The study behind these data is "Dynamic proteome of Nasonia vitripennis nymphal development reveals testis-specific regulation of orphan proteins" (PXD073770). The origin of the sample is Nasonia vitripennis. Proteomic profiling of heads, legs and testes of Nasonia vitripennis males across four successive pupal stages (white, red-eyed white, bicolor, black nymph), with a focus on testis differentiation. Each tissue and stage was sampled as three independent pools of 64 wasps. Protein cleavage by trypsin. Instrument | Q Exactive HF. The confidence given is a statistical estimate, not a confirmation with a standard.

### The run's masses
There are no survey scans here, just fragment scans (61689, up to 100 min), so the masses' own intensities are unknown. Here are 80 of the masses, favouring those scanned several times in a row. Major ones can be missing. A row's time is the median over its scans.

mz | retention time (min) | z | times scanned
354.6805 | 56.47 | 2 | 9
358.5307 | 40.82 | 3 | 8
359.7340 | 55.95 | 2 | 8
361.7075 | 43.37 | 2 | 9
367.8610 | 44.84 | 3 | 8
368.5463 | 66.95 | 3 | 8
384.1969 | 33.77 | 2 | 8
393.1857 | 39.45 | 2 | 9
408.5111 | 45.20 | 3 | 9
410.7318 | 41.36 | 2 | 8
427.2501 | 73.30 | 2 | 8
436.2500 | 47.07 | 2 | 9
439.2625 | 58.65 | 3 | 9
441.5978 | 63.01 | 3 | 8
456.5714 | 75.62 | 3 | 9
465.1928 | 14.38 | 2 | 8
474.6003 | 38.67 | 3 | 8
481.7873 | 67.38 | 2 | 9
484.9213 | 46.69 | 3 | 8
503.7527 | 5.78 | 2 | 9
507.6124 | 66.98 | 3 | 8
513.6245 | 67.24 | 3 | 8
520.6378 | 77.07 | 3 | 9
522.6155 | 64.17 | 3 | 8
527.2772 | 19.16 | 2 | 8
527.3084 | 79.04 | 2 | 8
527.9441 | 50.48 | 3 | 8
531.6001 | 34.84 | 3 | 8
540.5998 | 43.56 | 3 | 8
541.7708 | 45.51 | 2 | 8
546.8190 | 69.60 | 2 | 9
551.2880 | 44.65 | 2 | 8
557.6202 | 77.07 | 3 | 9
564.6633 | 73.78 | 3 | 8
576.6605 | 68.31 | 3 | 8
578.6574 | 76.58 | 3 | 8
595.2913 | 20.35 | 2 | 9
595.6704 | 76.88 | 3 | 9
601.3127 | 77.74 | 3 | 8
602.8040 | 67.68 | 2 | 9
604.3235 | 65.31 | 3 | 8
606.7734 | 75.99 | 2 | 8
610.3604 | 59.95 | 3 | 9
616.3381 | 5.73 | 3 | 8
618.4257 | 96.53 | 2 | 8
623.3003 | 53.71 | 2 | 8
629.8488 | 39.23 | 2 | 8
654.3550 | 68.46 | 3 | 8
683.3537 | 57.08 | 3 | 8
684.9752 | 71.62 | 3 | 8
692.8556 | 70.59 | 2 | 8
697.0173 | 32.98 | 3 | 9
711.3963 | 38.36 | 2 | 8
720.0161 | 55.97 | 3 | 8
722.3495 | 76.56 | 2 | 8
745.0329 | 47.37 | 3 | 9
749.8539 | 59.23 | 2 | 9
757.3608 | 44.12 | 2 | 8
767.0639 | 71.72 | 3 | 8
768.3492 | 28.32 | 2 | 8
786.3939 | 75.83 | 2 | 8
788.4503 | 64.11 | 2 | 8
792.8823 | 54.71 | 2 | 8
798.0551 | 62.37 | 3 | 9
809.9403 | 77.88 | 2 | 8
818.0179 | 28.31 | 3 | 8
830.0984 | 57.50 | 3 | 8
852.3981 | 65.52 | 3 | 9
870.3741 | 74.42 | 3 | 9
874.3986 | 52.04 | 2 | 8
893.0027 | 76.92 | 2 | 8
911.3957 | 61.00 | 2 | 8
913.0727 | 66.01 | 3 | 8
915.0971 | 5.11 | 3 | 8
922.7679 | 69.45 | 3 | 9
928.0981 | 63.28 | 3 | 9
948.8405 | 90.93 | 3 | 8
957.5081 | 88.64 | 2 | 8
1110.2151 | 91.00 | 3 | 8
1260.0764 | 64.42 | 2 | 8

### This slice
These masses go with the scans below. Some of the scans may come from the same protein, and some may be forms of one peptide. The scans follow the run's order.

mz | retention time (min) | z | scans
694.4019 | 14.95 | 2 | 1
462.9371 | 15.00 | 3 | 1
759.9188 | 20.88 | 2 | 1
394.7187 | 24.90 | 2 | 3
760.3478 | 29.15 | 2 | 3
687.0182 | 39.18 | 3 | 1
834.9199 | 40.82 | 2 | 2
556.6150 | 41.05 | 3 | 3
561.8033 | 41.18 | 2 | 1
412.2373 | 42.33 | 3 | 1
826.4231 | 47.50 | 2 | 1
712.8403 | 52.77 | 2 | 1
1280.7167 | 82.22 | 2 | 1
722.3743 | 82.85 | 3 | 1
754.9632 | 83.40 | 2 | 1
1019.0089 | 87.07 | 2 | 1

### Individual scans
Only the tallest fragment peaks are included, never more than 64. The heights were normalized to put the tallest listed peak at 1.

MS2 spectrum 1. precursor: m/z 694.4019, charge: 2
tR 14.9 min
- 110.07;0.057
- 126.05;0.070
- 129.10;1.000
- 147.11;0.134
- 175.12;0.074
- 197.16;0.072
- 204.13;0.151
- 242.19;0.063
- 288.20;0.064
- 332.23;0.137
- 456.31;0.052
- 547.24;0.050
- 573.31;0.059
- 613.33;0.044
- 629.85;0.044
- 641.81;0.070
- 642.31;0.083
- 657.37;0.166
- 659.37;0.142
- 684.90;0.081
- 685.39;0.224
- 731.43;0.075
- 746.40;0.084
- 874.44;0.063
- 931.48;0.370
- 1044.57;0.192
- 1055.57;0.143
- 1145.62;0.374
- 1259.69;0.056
Ions assigned: 129.10 (y1-H2O) | 147.11 (y1) | 204.13 (y2) | 242.19 (b2) | 332.23 (y3) | 456.31 (b4) | 573.31 (y11^2) | 629.85 (y12^2) | 659.37 (y6) | 684.90 (precursor-H2O^2) | 685.39 (precursor-NH3^2) | 746.40 (y7) | 931.48 (y9) | 1044.57 (y10) | 1055.57 (b10) | 1145.62 (y11)
ID: KITIGQSPTEKGK with an M+1 precursor (prob. 0.99)
Protein: C-1-tetrahydrofolate synthase, cytoplasmic (A0A7M7QCK2)

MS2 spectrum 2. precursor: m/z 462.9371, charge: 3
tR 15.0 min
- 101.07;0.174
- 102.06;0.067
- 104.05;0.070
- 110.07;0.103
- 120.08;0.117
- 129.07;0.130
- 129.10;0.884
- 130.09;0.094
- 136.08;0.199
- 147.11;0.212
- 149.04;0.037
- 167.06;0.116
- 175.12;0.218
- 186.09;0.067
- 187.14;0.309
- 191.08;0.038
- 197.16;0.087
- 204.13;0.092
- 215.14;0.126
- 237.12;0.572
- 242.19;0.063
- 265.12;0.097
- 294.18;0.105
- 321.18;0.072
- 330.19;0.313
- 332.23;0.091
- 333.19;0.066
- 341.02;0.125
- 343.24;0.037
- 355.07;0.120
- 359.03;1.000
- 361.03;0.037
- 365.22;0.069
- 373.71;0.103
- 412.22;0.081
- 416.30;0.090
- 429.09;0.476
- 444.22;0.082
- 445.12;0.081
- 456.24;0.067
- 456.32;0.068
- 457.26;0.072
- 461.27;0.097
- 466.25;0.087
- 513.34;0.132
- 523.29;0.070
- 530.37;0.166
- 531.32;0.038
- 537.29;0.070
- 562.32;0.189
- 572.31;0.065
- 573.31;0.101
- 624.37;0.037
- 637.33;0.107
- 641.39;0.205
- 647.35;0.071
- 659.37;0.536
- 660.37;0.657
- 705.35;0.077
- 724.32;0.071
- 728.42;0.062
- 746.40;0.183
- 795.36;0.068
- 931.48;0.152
Ions assigned: 101.07 (imm. Q) | 102.06 (imm. E) | 129.10 (y1-H2O) | 130.09 (y1-NH3) | 147.11 (y1) | 204.13 (y2) | 242.19 (b2) | 321.18 (y6-H2O^2) | 330.19 (y6^2) | 332.23 (y3) | 343.24 (b3) | 373.71 (y7^2) | 456.24 (int. PTEK) | 456.32 (b4) | 457.26 (precursor-NH3^3) | 461.27 (y4) | 466.25 (y9^2) | 513.34 (b5) | 562.32 (y5) | 573.31 (y11^2) | 624.37 (b6-NH3) | 641.39 (b6) | 659.37 (y6) | 728.42 (b7) | 746.40 (y7) | 931.48 (y9)
ID: KITIGQSPTEKGK (prob. 0.99)
Protein: C-1-tetrahydrofolate synthase, cytoplasmic (A0A7M7QCK2)

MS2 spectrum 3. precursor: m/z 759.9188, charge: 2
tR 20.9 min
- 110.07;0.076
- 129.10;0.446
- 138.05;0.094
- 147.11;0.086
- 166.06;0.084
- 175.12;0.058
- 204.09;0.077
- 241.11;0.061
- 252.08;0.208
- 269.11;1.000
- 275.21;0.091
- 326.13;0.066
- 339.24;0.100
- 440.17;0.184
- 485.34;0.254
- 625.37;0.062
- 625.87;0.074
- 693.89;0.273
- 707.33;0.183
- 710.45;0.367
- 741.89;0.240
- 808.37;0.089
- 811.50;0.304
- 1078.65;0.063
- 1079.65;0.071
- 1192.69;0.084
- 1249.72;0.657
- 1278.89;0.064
Ions assigned: 110.07 (imm. H) | 129.10 (y1-H2O) | 147.11 (y1) | 241.11 (a2) | 269.11 (b2) | 275.21 (y2) | 326.13 (b3) | 339.24 (int. PLK) | 440.17 (b5) | 485.34 (y4) | 625.37 (y14^2) | 625.87 (y14^2 M+1) | 693.89 (y15^2) | 707.33 (b8) | 710.45 (y7) | 808.37 (b9) | 811.50 (y8) | 1078.65 (y11) | 1079.65 (y11 M+1) | 1192.69 (y13) | 1249.72 (y14)
ID: MHGGGPAVTPGAPLKK with an M+1 precursor (prob. 0.99)
Protein: C-1-tetrahydrofolate synthase, cytoplasmic (A0A7M7QCK2)

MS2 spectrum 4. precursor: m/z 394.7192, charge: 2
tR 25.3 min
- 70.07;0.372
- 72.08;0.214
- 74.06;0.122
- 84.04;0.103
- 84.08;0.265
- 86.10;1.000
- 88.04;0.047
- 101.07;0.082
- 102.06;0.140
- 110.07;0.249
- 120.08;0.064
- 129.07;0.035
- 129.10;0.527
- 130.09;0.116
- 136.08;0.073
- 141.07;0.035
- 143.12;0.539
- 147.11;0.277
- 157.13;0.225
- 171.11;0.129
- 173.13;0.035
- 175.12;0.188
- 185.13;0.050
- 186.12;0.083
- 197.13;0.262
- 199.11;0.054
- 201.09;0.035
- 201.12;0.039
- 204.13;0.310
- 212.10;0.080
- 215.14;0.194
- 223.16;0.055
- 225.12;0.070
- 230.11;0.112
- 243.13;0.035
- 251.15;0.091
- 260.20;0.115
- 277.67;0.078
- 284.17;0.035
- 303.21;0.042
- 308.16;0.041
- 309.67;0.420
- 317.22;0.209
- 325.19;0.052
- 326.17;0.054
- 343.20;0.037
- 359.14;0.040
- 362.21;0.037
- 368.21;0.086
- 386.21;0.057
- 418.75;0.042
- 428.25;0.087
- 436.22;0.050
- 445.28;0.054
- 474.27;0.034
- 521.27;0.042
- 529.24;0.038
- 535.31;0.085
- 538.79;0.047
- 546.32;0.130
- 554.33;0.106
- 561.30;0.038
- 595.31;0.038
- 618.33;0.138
Ions assigned: 70.07 (imm. P) | 84.08 (imm. K-NH3) | 86.10 (imm. L/I) | 129.10 (y1-H2O) | 130.09 (y1-NH3) | 143.12 (a2) | 147.11 (y1) | 171.11 (b2) | 260.20 (y2) | 277.67 (y5-CH4SO^2) | 309.67 (y5^2) | 325.19 (int. LPN) | 359.14 (int. PNM(ox)) | 386.21 (precursor-NH3^2) | 521.27 (y4) | 529.24 (b5) | 554.33 (y5-CH4SO) | 618.33 (y5)
ID: GLPNM(ox)IK (prob. 0.90)
Protein: C-1-tetrahydrofolate synthase, cytoplasmic (A0A7M7QCK2)

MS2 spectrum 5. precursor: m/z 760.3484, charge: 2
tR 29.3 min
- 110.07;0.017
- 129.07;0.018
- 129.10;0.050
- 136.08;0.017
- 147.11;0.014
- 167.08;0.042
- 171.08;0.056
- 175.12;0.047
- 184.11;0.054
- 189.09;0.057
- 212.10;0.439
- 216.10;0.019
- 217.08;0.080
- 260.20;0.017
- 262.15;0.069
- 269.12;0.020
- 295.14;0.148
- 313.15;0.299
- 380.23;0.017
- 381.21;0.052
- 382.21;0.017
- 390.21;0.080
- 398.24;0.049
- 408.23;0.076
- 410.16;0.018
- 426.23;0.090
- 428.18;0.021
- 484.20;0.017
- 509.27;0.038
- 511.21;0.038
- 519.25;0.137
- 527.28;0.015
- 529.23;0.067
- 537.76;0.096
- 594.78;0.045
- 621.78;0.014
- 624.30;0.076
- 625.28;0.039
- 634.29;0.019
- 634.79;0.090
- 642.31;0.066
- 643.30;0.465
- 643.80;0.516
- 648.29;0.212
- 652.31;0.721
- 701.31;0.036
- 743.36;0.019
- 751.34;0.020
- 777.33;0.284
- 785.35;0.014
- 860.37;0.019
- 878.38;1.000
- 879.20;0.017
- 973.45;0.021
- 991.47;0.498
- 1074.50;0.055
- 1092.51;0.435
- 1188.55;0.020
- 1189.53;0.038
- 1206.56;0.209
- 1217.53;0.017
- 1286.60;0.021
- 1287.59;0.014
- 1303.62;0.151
Ions assigned: 175.12 (y1) | 184.11 (int. PN-CO) | 189.09 (a2) | 212.10 (int. PN) | 216.10 (int. NT) | 217.08 (b2) | 262.15 (y2) | 295.14 (int. PNT-H2O) | 313.15 (int. PNT) | 390.21 (y3) | 410.16 (b4-H2O) | 426.23 (int. PNTL) | 428.18 (b4) | 511.21 (b5-H2O) | 519.25 (y4) | 527.28 (int. PNTLT) | 529.23 (b5) | 537.76 (y9-H2O^2) | 594.78 (y10-H2O^2) | 624.30 (b6-H2O) | 625.28 (b6-NH3) | 642.31 (b6) | 643.30 (y11-H2O^2) | 643.80 (y11-NH3^2) | 648.29 (y5) | 652.31 (y11^2) | 701.31 (y12-NH3^2) | 743.36 (b7) | 751.34 (precursor-H2O^2) | 777.33 (y6) | 860.37 (y7-H2O) | 878.38 (y7) | 973.45 (y8-H2O) | 991.47 (y8) | 1074.50 (y9-H2O) | 1092.51 (y9) | 1188.55 (y10-H2O) | 1189.53 (y10-NH3) | 1206.56 (y10) | 1303.62 (y11)
ID: TDPNTLTEEEQSR (prob. 0.99)
Protein: C-1-tetrahydrofolate synthase, cytoplasmic (A0A7M7QCK2)

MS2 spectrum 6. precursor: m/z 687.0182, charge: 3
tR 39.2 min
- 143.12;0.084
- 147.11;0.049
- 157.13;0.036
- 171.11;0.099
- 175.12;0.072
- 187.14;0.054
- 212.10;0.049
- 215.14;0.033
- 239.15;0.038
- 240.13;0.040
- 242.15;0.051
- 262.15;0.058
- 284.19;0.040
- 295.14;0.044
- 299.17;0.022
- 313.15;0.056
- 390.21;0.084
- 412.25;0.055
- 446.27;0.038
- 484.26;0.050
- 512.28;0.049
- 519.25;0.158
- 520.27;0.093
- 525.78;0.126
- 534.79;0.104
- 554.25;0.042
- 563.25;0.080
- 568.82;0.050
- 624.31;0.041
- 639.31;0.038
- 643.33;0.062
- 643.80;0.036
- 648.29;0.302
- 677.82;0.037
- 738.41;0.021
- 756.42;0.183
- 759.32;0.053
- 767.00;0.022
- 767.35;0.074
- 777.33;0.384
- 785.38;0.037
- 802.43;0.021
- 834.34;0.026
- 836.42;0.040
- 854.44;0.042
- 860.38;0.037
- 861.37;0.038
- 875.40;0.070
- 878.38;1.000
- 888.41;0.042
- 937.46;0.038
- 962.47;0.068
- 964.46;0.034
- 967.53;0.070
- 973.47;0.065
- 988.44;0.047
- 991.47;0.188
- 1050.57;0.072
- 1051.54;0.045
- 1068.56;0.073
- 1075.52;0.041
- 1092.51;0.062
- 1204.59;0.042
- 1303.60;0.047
Relative to scan 5, this peptide measures about 539.35 Da heavier. Recurring here: scan 5's y3, y4, y5, y6, y7, y8, y9 and y11. Moved by the same mass: scan 5's b2 to 756.42 (b7 here), b4 to 967.53 (b9 here), b5 to 1068.56 (b10 here).
Ions assigned: 143.12 (a2) | 171.11 (b2) | 175.12 (y1) | 187.14 (int. TL-CO) | 212.10 (int. PN) | 215.14 (int. TL) | 242.15 (int. IQ) | 262.15 (y2) | 284.19 (b3) | 295.14 (int. PNT-H2O) | 299.17 (int. GIQ) | 313.15 (int. PNT) | 390.21 (y3) | 412.25 (b4) | 484.26 (b9^2) | 519.25 (y4) | 525.78 (b10-H2O^2) | 534.79 (b10^2) | 643.80 (y11-NH3^2) | 648.29 (y5) | 738.41 (b7-H2O) | 756.42 (b7) | 759.32 (y6-H2O) | 777.33 (y6) | 860.38 (y7-H2O) | 861.37 (y7-H2O M+1) | 878.38 (y7) | 888.41 (y15^2) | 964.46 (y17-H2O^2) | 967.53 (b9) | 973.47 (y17^2) | 991.47 (y8) | 1050.57 (b10-H2O) | 1051.54 (b10-NH3) | 1068.56 (b10) | 1092.51 (y9) | 1303.60 (y11)
ID: LGIQKTDPNTLTEEEQSR (prob. 0.99)
Protein: C-1-tetrahydrofolate synthase, cytoplasmic (A0A7M7QCK2)

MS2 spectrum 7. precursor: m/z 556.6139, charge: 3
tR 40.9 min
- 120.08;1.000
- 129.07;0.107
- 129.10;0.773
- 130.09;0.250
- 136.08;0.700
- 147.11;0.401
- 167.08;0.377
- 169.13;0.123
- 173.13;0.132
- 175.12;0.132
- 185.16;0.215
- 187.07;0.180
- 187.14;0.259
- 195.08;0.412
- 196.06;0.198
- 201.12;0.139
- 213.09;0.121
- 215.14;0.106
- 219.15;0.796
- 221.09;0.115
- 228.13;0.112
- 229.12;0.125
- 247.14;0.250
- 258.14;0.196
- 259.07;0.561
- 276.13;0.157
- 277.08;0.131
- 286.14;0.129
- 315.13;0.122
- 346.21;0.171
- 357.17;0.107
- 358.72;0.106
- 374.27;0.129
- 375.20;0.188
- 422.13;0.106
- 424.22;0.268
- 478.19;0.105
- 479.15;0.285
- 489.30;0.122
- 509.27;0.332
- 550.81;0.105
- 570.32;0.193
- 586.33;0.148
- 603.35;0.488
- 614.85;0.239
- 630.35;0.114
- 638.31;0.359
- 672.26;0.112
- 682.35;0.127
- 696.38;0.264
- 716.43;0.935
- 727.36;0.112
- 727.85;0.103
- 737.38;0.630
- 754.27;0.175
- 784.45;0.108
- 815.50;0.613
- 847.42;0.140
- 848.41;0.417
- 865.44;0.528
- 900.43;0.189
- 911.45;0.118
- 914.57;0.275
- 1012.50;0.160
Ions assigned: 129.10 (y1-H2O) | 130.09 (y1-NH3) | 136.08 (imm. Y) | 147.11 (y1) | 213.09 (b2-CH4SO) | 259.07 (b2-H2O) | 277.08 (b2) | 286.14 (int. GEV) | 315.13 (int. GAGE) | 357.17 (int. AGEV) | 358.72 (y6^2) | 374.27 (y3) | 422.13 (b3-H2O) | 479.15 (b4-H2O) | 489.30 (y4) | 550.81 (y10^2) | 586.33 (y11^2) | 603.35 (y5) | 614.85 (y12^2) | 696.38 (y13^2) | 716.43 (y6) | 754.27 (b7) | 815.50 (y7) | 914.57 (y8)
ID: EM(ox)YGAGEVVLNDKVK (prob. 0.99)
Protein: C-1-tetrahydrofolate synthase, cytoplasmic (A0A7M7QCK2)
Looks chimeric with: VFQVEYAQK (2+), giving 247.14 (b2) | 346.21 (y3) | 375.20 (b3) | 509.27 (y4) | 638.31 (y5) | 737.38 (y6) | 865.44 (y7)

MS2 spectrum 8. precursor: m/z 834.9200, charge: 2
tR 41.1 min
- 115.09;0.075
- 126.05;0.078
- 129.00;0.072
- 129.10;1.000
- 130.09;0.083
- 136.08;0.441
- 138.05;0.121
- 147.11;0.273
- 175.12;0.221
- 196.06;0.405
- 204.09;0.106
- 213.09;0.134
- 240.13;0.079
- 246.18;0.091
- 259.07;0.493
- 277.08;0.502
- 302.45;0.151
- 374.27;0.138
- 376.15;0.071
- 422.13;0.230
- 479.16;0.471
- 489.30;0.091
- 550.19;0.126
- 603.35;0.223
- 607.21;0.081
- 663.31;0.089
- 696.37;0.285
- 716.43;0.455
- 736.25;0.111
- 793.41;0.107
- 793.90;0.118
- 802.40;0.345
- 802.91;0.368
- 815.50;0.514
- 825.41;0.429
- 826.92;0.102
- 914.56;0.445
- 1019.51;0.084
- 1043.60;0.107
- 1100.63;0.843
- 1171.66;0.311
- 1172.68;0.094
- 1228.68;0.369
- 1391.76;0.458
Ions assigned: 129.10 (y1-H2O) | 130.09 (y1-NH3) | 136.08 (imm. Y) | 147.11 (y1) | 213.09 (b2-CH4SO) | 246.18 (y2) | 259.07 (b2-H2O) | 277.08 (b2) | 374.27 (y3) | 376.15 (b3-CH4SO) | 422.13 (b3-H2O) | 479.16 (b4-H2O) | 489.30 (y4) | 550.19 (b5-H2O) | 603.35 (y5) | 607.21 (b6-H2O) | 696.37 (y13^2) | 716.43 (y6) | 736.25 (b7-H2O) | 815.50 (y7) | 825.41 (precursor-H2O^2) | 914.56 (y8) | 1043.60 (y9) | 1100.63 (y10) | 1171.66 (y11) | 1228.68 (y12) | 1391.76 (y13)
ID: EM(ox)YGAGEVVLNDKVK with an M+1 precursor (prob. 0.99)
Protein: C-1-tetrahydrofolate synthase, cytoplasmic (A0A7M7QCK2)

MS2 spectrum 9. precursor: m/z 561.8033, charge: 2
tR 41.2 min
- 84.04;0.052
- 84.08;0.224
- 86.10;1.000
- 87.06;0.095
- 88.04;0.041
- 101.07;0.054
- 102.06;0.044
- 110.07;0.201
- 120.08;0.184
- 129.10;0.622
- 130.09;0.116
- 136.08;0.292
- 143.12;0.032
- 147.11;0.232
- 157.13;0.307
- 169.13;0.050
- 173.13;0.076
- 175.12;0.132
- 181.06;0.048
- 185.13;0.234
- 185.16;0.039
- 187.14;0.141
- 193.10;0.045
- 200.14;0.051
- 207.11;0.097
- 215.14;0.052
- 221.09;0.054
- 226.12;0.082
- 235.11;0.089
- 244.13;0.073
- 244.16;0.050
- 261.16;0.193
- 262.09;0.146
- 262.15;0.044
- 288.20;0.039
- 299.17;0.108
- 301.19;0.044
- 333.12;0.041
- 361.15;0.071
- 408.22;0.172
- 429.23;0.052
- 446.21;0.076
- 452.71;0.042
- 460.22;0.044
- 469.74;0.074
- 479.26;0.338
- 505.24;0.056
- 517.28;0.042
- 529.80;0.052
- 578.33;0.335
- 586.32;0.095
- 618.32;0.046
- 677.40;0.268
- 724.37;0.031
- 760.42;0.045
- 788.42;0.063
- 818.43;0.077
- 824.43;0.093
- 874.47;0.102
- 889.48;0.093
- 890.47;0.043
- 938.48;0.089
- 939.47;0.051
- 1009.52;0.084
Ions assigned: 84.08 (imm. K-NH3) | 86.10 (imm. L/I) | 87.06 (imm. N) | 120.08 (imm. F) | 129.10 (y1-H2O) | 130.09 (y1-NH3) | 147.11 (y1) | 157.13 (a2) | 185.13 (b2) | 244.13 (y2-NH3) | 261.16 (y2) | 262.09 (int. NM(ox)) | 299.17 (b3) | 333.12 (int. ANM(ox)) | 361.15 (int. NM(ox)V) | 408.22 (y3) | 446.21 (b4) | 460.22 (int. NM(ox)VV) | 469.74 (y8^2) | 479.26 (y4) | 529.80 (precursor-CH4SO^2) | 578.33 (y5) | 677.40 (y6) | 824.43 (y7) | 938.48 (y8) | 1009.52 (y9)
ID: LANM(ox)VVAFNK (prob. 0.99)
Protein: C-1-tetrahydrofolate synthase, cytoplasmic (A0A7M7QCK2)

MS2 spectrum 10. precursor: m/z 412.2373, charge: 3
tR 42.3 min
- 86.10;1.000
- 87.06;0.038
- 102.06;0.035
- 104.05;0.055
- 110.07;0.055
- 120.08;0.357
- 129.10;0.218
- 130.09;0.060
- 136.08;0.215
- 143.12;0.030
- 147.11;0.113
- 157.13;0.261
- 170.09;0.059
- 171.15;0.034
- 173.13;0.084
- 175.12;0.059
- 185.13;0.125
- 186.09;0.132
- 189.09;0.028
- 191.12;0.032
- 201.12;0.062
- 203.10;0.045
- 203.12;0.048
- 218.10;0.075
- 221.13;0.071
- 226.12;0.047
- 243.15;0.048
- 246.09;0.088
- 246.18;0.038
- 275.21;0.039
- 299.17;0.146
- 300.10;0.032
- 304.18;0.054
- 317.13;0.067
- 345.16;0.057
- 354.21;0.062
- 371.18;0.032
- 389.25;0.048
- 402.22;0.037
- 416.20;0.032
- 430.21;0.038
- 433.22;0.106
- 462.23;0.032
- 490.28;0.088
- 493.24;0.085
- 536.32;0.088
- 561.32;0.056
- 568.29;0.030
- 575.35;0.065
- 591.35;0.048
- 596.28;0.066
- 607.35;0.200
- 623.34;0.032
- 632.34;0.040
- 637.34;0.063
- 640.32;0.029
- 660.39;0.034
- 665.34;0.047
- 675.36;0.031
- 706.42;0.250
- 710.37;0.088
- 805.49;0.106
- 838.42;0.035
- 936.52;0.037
Compared with scan 9, this peptide measures about 112.10 Da heavier. Shared peaks include scan 9's b2, b3 and y1. Moved by the same mass: scan 9's y7 to 936.52 (y8 here).
Ions assigned: 86.10 (imm. L/I) | 87.06 (imm. N) | 104.05 (imm. M) | 120.08 (imm. F) | 129.10 (y1-H2O) | 130.09 (y1-NH3) | 147.11 (y1) | 157.13 (a2) | 185.13 (b2) | 186.09 (int. AN) | 218.10 (int. NM-CO) | 243.15 (int. NK) | 246.09 (int. NM) | 275.21 (y2) | 299.17 (b3) | 304.18 (y5^2) | 317.13 (int. ANM) | 345.16 (int. NMV) | 389.25 (y3) | 402.22 (a4) | 416.20 (int. ANMV) | 430.21 (b4) | 536.32 (y4) | 561.32 (y10^2) | 607.35 (y5) | 706.42 (y6) | 805.49 (y7) | 936.52 (y8)
ID: LANMVVAFNKK (prob. 0.99)
Protein: C-1-tetrahydrofolate synthase, cytoplasmic (A0A7M7QCK2)

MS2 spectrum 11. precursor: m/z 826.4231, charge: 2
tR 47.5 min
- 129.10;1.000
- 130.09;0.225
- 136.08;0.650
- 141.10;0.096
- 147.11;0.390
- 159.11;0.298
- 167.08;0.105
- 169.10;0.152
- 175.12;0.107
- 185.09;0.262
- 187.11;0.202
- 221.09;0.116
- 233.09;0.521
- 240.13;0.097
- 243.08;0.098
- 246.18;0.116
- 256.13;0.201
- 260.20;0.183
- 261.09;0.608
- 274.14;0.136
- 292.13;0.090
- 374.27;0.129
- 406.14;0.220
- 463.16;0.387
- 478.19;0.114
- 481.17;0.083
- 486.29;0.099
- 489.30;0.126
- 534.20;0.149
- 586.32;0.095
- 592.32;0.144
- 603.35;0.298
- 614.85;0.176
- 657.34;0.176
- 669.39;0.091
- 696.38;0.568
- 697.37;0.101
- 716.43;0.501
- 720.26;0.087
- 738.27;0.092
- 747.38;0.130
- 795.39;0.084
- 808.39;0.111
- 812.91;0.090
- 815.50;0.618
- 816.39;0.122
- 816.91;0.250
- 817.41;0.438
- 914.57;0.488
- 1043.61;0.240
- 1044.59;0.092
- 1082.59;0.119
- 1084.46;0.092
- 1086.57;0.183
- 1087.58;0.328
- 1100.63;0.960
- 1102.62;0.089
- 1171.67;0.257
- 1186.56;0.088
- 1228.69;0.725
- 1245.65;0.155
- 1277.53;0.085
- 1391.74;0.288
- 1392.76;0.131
Against scan 7, this peptide measures about 15.99 Da lighter. Shared peaks include that scan's y3, y4, y5, y6, y7, y8, y12^2 and y13^2. Moved by the same mass: that scan's b2 to 261.09, b7 to 738.27.
Ions assigned: 129.10 (y1-H2O) | 130.09 (y1-NH3) | 136.08 (imm. Y) | 147.11 (y1) | 221.09 (int. YG) | 233.09 (a2) | 243.08 (b2-H2O) | 246.18 (y2) | 261.09 (b2) | 292.13 (int. YGA) | 374.27 (y3) | 406.14 (b3-H2O) | 463.16 (b4-H2O) | 481.17 (b4) | 489.30 (y4) | 534.20 (b5-H2O) | 586.32 (y5-NH3) | 603.35 (y5) | 614.85 (y12^2) | 696.38 (y13^2) | 716.43 (y6) | 720.26 (b7-H2O) | 738.27 (b7) | 815.50 (y7) | 817.41 (precursor-H2O^2) | 914.57 (y8) | 1043.61 (y9) | 1100.63 (y10) | 1171.67 (y11) | 1228.69 (y12) | 1391.74 (y13)
ID: EMYGAGEVVLNDKVK (prob. 0.99)
Protein: C-1-tetrahydrofolate synthase, cytoplasmic (A0A7M7QCK2)

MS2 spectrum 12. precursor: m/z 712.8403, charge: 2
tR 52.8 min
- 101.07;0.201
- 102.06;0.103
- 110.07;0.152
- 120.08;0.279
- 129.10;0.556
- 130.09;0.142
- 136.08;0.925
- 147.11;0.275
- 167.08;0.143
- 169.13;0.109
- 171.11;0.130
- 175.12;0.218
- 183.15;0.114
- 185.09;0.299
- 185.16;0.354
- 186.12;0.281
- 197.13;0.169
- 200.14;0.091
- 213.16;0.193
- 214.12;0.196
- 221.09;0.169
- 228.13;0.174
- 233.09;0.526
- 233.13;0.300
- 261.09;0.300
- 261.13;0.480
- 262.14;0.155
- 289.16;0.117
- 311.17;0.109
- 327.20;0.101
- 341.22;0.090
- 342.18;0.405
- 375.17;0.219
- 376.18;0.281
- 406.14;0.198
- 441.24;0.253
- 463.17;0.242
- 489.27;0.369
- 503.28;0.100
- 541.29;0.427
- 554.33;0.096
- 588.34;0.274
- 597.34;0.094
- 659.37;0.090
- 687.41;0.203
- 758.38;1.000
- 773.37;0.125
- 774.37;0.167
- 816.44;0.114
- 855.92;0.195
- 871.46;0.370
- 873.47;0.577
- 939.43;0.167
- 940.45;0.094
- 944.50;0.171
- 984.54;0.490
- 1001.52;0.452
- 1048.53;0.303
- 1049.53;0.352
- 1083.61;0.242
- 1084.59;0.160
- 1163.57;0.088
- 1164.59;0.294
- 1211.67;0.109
Compared with scan 11, this peptide measures about 227.17 Da lighter. Recurring here: scan 11's b2 and y1. Moved by the same mass: that scan's y4 to 262.14 (y2 here), y5 to 376.18 (y3 here), y6 to 489.27 (y4 here), y7 to 588.34 (y5 here), y8 to 687.41 (y6 here).
Ions assigned: 102.06 (a1) | 129.10 (y1-H2O) | 130.09 (y1-NH3) | 136.08 (imm. Y) | 147.11 (y1) | 233.09 (a2) | 261.09 (b2) | 262.14 (y2) | 327.20 (int. VLN) | 376.18 (y3) | 406.14 (b3-H2O) | 463.17 (b4-H2O) | 489.27 (y4) | 588.34 (y5) | 687.41 (y6) | 816.44 (y7) | 873.47 (y8) | 944.50 (y9) | 1001.52 (y10) | 1164.59 (y11)
ID: EMYGAGEVVLNDK (prob. 0.99)
Protein: C-1-tetrahydrofolate synthase, cytoplasmic (A0A7M7QCK2)
Looks chimeric with: M(ox)LNPEYGVGDIAK (2+), giving 261.13 (b2) | 375.17 (b3) | 503.28 (y5) | 659.37 (y7) | 1048.53 (y10)

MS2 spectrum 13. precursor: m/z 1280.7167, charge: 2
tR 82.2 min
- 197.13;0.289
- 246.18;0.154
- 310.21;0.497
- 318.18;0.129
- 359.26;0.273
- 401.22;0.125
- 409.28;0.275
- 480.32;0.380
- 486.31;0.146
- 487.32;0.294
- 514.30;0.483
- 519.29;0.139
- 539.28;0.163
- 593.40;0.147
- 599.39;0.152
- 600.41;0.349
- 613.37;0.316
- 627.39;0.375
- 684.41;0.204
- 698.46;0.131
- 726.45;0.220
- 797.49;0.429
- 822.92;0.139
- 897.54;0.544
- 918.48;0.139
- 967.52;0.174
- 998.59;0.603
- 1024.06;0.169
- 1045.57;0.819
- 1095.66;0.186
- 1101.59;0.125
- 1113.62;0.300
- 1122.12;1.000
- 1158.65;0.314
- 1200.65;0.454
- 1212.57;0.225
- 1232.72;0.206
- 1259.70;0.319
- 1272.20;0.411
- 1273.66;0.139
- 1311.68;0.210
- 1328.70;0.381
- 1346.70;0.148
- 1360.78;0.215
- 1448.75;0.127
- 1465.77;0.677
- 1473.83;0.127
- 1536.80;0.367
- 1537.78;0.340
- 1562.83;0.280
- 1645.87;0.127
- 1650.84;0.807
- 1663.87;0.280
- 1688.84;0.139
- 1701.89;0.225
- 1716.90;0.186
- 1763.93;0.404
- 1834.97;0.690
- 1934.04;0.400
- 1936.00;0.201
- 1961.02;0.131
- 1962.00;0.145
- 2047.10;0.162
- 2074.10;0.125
Ions assigned: 197.13 (int. PV) | 246.18 (y2) | 310.21 (int. IPV) | 318.18 (b3) | 359.26 (y3) | 409.28 (int. PVIV) | 480.32 (int. PVIVA) | 486.31 (a5) | 487.32 (y4) | 514.30 (b5) | 539.28 (int. PAELQ) | 593.40 (int. PVIVAI) | 599.39 (a6) | 600.41 (y5) | 627.39 (b6) | 698.46 (a7) | 726.45 (b7) | 797.49 (b8) | 897.54 (y8) | 967.52 (y18^2) | 998.59 (y9) | 1024.06 (y19^2) | 1095.66 (b11) | 1113.62 (y10) | 1122.12 (y21^2) | 1200.65 (y11) | 1232.72 (b12) | 1272.20 (precursor-NH3^2) | 1311.68 (y12-NH3) | 1328.70 (y12) | 1360.78 (b13) | 1448.75 (y13-NH3) | 1465.77 (y13) | 1536.80 (y14) | 1562.83 (b15) | 1645.87 (b16-H2O) | 1650.84 (y15) | 1663.87 (b16) | 1763.93 (y16) | 1834.97 (y17) | 1934.04 (y18) | 1961.02 (b19) | 2047.10 (y19) | 2074.10 (b20)
ID: FGIPVIVAINAHQSDTPAELQLVK (prob. 0.99)
Protein: C-1-tetrahydrofolate synthase, cytoplasmic (A0A7M7QCK2)

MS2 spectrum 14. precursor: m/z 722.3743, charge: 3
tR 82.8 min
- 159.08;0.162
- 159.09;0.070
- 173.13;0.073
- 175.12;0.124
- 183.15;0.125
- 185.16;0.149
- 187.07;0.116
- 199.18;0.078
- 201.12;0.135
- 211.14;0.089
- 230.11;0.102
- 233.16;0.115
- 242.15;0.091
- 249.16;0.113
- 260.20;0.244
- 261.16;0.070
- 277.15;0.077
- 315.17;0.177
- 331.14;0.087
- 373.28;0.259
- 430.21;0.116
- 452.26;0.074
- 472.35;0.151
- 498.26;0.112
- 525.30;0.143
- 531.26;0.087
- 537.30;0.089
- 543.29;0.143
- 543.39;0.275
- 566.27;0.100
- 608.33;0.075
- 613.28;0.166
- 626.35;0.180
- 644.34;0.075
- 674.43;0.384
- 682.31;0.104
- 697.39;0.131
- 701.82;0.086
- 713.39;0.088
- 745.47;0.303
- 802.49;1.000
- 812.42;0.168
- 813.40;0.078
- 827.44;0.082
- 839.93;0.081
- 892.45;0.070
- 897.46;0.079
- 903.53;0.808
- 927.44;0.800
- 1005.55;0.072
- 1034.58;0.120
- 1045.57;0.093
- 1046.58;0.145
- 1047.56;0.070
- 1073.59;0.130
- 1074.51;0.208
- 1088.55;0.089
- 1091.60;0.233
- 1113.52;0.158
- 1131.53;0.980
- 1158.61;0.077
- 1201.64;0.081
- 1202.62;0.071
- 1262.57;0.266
Ions assigned: 159.08 (int. TG) | 183.15 (int. PL-CO) | 187.07 (int. GE) | 211.14 (int. PL) | 230.11 (int. TGA) | 260.20 (y2) | 315.17 (b3) | 331.14 (int. GAMA) | 373.28 (y3) | 472.35 (y4) | 525.30 (b5) | 537.30 (y11-H2O^2) | 543.39 (y5) | 566.27 (b11^2) | 608.33 (b6-H2O) | 613.28 (int. PLTADD) | 626.35 (b6) | 674.43 (y6) | 682.31 (b13^2) | 697.39 (b7) | 701.82 (b14-H2O^2) | 745.47 (y7) | 802.49 (y8) | 812.42 (b8) | 903.53 (y9) | 927.44 (b9) | 1034.58 (y10) | 1073.59 (y11-H2O) | 1074.51 (b10) | 1091.60 (y11) | 1113.52 (b11-H2O) | 1131.53 (b11) | 1262.57 (b12)
ID: KGEPLTADDFGMTGAMAVLLK (prob. 0.99)
Protein: C-1-tetrahydrofolate synthase, cytoplasmic (A0A7M7QCK2)

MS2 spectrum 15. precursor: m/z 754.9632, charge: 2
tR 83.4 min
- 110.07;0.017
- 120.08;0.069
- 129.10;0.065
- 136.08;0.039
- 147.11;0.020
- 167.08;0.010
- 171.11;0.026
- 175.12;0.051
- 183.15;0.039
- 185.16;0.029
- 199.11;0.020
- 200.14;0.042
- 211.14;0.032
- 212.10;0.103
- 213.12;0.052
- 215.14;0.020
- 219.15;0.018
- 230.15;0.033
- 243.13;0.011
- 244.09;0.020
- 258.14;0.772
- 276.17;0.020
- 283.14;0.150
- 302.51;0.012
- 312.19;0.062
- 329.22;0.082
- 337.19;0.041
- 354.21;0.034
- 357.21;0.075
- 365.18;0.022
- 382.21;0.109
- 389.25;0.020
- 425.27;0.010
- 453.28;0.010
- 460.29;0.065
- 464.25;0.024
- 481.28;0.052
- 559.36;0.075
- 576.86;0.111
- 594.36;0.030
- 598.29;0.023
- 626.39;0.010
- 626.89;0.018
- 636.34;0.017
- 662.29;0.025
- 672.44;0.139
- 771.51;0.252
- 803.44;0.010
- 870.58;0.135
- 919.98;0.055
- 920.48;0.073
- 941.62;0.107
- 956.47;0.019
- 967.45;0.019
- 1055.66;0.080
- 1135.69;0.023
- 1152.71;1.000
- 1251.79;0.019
Ions assigned: 171.11 (int. GL) | 175.12 (y1) | 212.10 (int. PN) | 215.14 (int. TI) | 230.15 (a3) | 258.14 (b3) | 283.14 (int. PNA) | 329.22 (a4) | 357.21 (b4) | 382.21 (int. VPNA) | 389.25 (y3) | 460.29 (y4) | 481.28 (int. PNAVV) | 559.36 (y5) | 576.86 (y11^2) | 594.36 (int. PNAVVL) | 626.39 (y12^2) | 672.44 (y6) | 771.51 (y7) | 870.58 (y8) | 941.62 (y9) | 1055.66 (y10) | 1135.69 (y11-NH3) | 1152.71 (y11) | 1251.79 (y12)
ID: SGLVPNAVVLVATIR (prob. 0.99)
Protein: C-1-tetrahydrofolate synthase, cytoplasmic (A0A7M7QCK2)

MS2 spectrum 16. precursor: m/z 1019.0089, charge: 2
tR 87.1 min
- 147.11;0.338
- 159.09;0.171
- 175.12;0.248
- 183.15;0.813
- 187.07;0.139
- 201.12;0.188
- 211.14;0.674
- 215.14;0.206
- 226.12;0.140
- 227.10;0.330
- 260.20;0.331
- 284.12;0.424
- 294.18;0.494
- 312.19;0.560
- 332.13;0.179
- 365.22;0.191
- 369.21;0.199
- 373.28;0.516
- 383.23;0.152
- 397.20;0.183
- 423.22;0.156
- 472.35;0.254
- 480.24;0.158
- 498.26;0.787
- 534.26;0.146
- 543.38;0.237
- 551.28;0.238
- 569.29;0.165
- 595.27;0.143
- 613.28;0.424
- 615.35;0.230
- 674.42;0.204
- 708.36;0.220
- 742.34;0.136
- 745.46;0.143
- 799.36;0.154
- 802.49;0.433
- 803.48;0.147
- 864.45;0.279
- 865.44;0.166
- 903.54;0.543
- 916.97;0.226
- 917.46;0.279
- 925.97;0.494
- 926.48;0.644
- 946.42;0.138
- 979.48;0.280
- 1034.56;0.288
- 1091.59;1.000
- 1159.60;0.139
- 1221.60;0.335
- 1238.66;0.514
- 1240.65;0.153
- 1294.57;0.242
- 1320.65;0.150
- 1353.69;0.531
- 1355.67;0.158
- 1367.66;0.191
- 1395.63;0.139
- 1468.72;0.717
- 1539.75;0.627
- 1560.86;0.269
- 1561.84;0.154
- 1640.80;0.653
Compared with scan 14, the neutral mass is about 128.10 Da lighter. Shared peaks include scan 14's y3, y4, y5, y6, y7, y8, y9 and y11. Shifted by that mass: scan 14's b3 to 187.07 (b2 here), b5 to 397.20 (b4 here), b6 to 498.26 (b5 here), b7 to 569.29 (b6 here), b10 to 946.42 (b9 here).
Ions assigned: 147.11 (y1) | 183.15 (int. PL-CO) | 187.07 (b2) | 211.14 (int. PL) | 215.14 (int. LT) | 227.10 (int. EP) | 260.20 (y2) | 284.12 (b3) | 294.18 (int. PLT-H2O) | 312.19 (int. PLT) | 369.21 (a4) | 373.28 (y3) | 383.23 (int. PLTA) | 397.20 (b4) | 472.35 (y4) | 480.24 (b5-H2O) | 498.26 (b5) | 543.38 (y5) | 551.28 (b6-H2O) | 569.29 (b6) | 613.28 (int. PLTADD) | 674.42 (y6) | 745.46 (y7) | 802.49 (y8) | 903.54 (y9) | 916.97 (y18-H2O^2) | 917.46 (y18-NH3^2) | 925.97 (y18^2) | 926.48 (y18^2 M+1) | 946.42 (b9) | 1091.59 (y11) | 1238.66 (y12) | 1353.69 (y13) | 1468.72 (y14) | 1539.75 (y15) | 1640.80 (y16)
ID: GEPLTADDFGMTGAMAVLLK (prob. 0.99)
Protein: C-1-tetrahydrofolate synthase, cytoplasmic (A0A7M7QCK2)

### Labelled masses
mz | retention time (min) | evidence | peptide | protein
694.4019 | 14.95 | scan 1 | KITIGQSPTEKGK with an M+1 precursor | C-1-tetrahydrofolate synthase, cytoplasmic (A0A7M7QCK2)
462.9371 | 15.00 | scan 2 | KITIGQSPTEKGK | C-1-tetrahydrofolate synthase, cytoplasmic (A0A7M7QCK2)
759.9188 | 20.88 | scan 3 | MHGGGPAVTPGAPLKK with an M+1 precursor | C-1-tetrahydrofolate synthase, cytoplasmic (A0A7M7QCK2)
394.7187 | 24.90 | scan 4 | GLPNM(ox)IK | C-1-tetrahydrofolate synthase, cytoplasmic (A0A7M7QCK2)
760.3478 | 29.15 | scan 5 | TDPNTLTEEEQSR | C-1-tetrahydrofolate synthase, cytoplasmic (A0A7M7QCK2)
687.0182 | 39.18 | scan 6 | LGIQKTDPNTLTEEEQSR | C-1-tetrahydrofolate synthase, cytoplasmic (A0A7M7QCK2)
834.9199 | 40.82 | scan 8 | EM(ox)YGAGEVVLNDKVK with an M+1 precursor | C-1-tetrahydrofolate synthase, cytoplasmic (A0A7M7QCK2)
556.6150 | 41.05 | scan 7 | EM(ox)YGAGEVVLNDKVK | C-1-tetrahydrofolate synthase, cytoplasmic (A0A7M7QCK2)
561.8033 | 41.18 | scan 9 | LANM(ox)VVAFNK | C-1-tetrahydrofolate synthase, cytoplasmic (A0A7M7QCK2)
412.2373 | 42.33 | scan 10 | LANMVVAFNKK | C-1-tetrahydrofolate synthase, cytoplasmic (A0A7M7QCK2)
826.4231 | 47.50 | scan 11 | EMYGAGEVVLNDKVK | C-1-tetrahydrofolate synthase, cytoplasmic (A0A7M7QCK2)
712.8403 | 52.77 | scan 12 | EMYGAGEVVLNDK | C-1-tetrahydrofolate synthase, cytoplasmic (A0A7M7QCK2)
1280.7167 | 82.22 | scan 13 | FGIPVIVAINAHQSDTPAELQLVK | C-1-tetrahydrofolate synthase, cytoplasmic (A0A7M7QCK2)
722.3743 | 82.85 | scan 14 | KGEPLTADDFGMTGAMAVLLK | C-1-tetrahydrofolate synthase, cytoplasmic (A0A7M7QCK2)
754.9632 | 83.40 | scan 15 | SGLVPNAVVLVATIR | C-1-tetrahydrofolate synthase, cytoplasmic (A0A7M7QCK2)
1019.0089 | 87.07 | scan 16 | GEPLTADDFGMTGAMAVLLK | C-1-tetrahydrofolate synthase, cytoplasmic (A0A7M7QCK2)

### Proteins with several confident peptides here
- Scans 1, 2, 3, 4, 5, 6, 7, 8, 9, 10, 11, 12, 13, 14, 15 and 16: 13 peptides of C-1-tetrahydrofolate synthase, cytoplasmic (A0A7M7QCK2). These scans cover residues 516-533, 559-571, 602-632, 704-718, 722-737, 750-756, 764-787 and 848-862 of its 951 residues.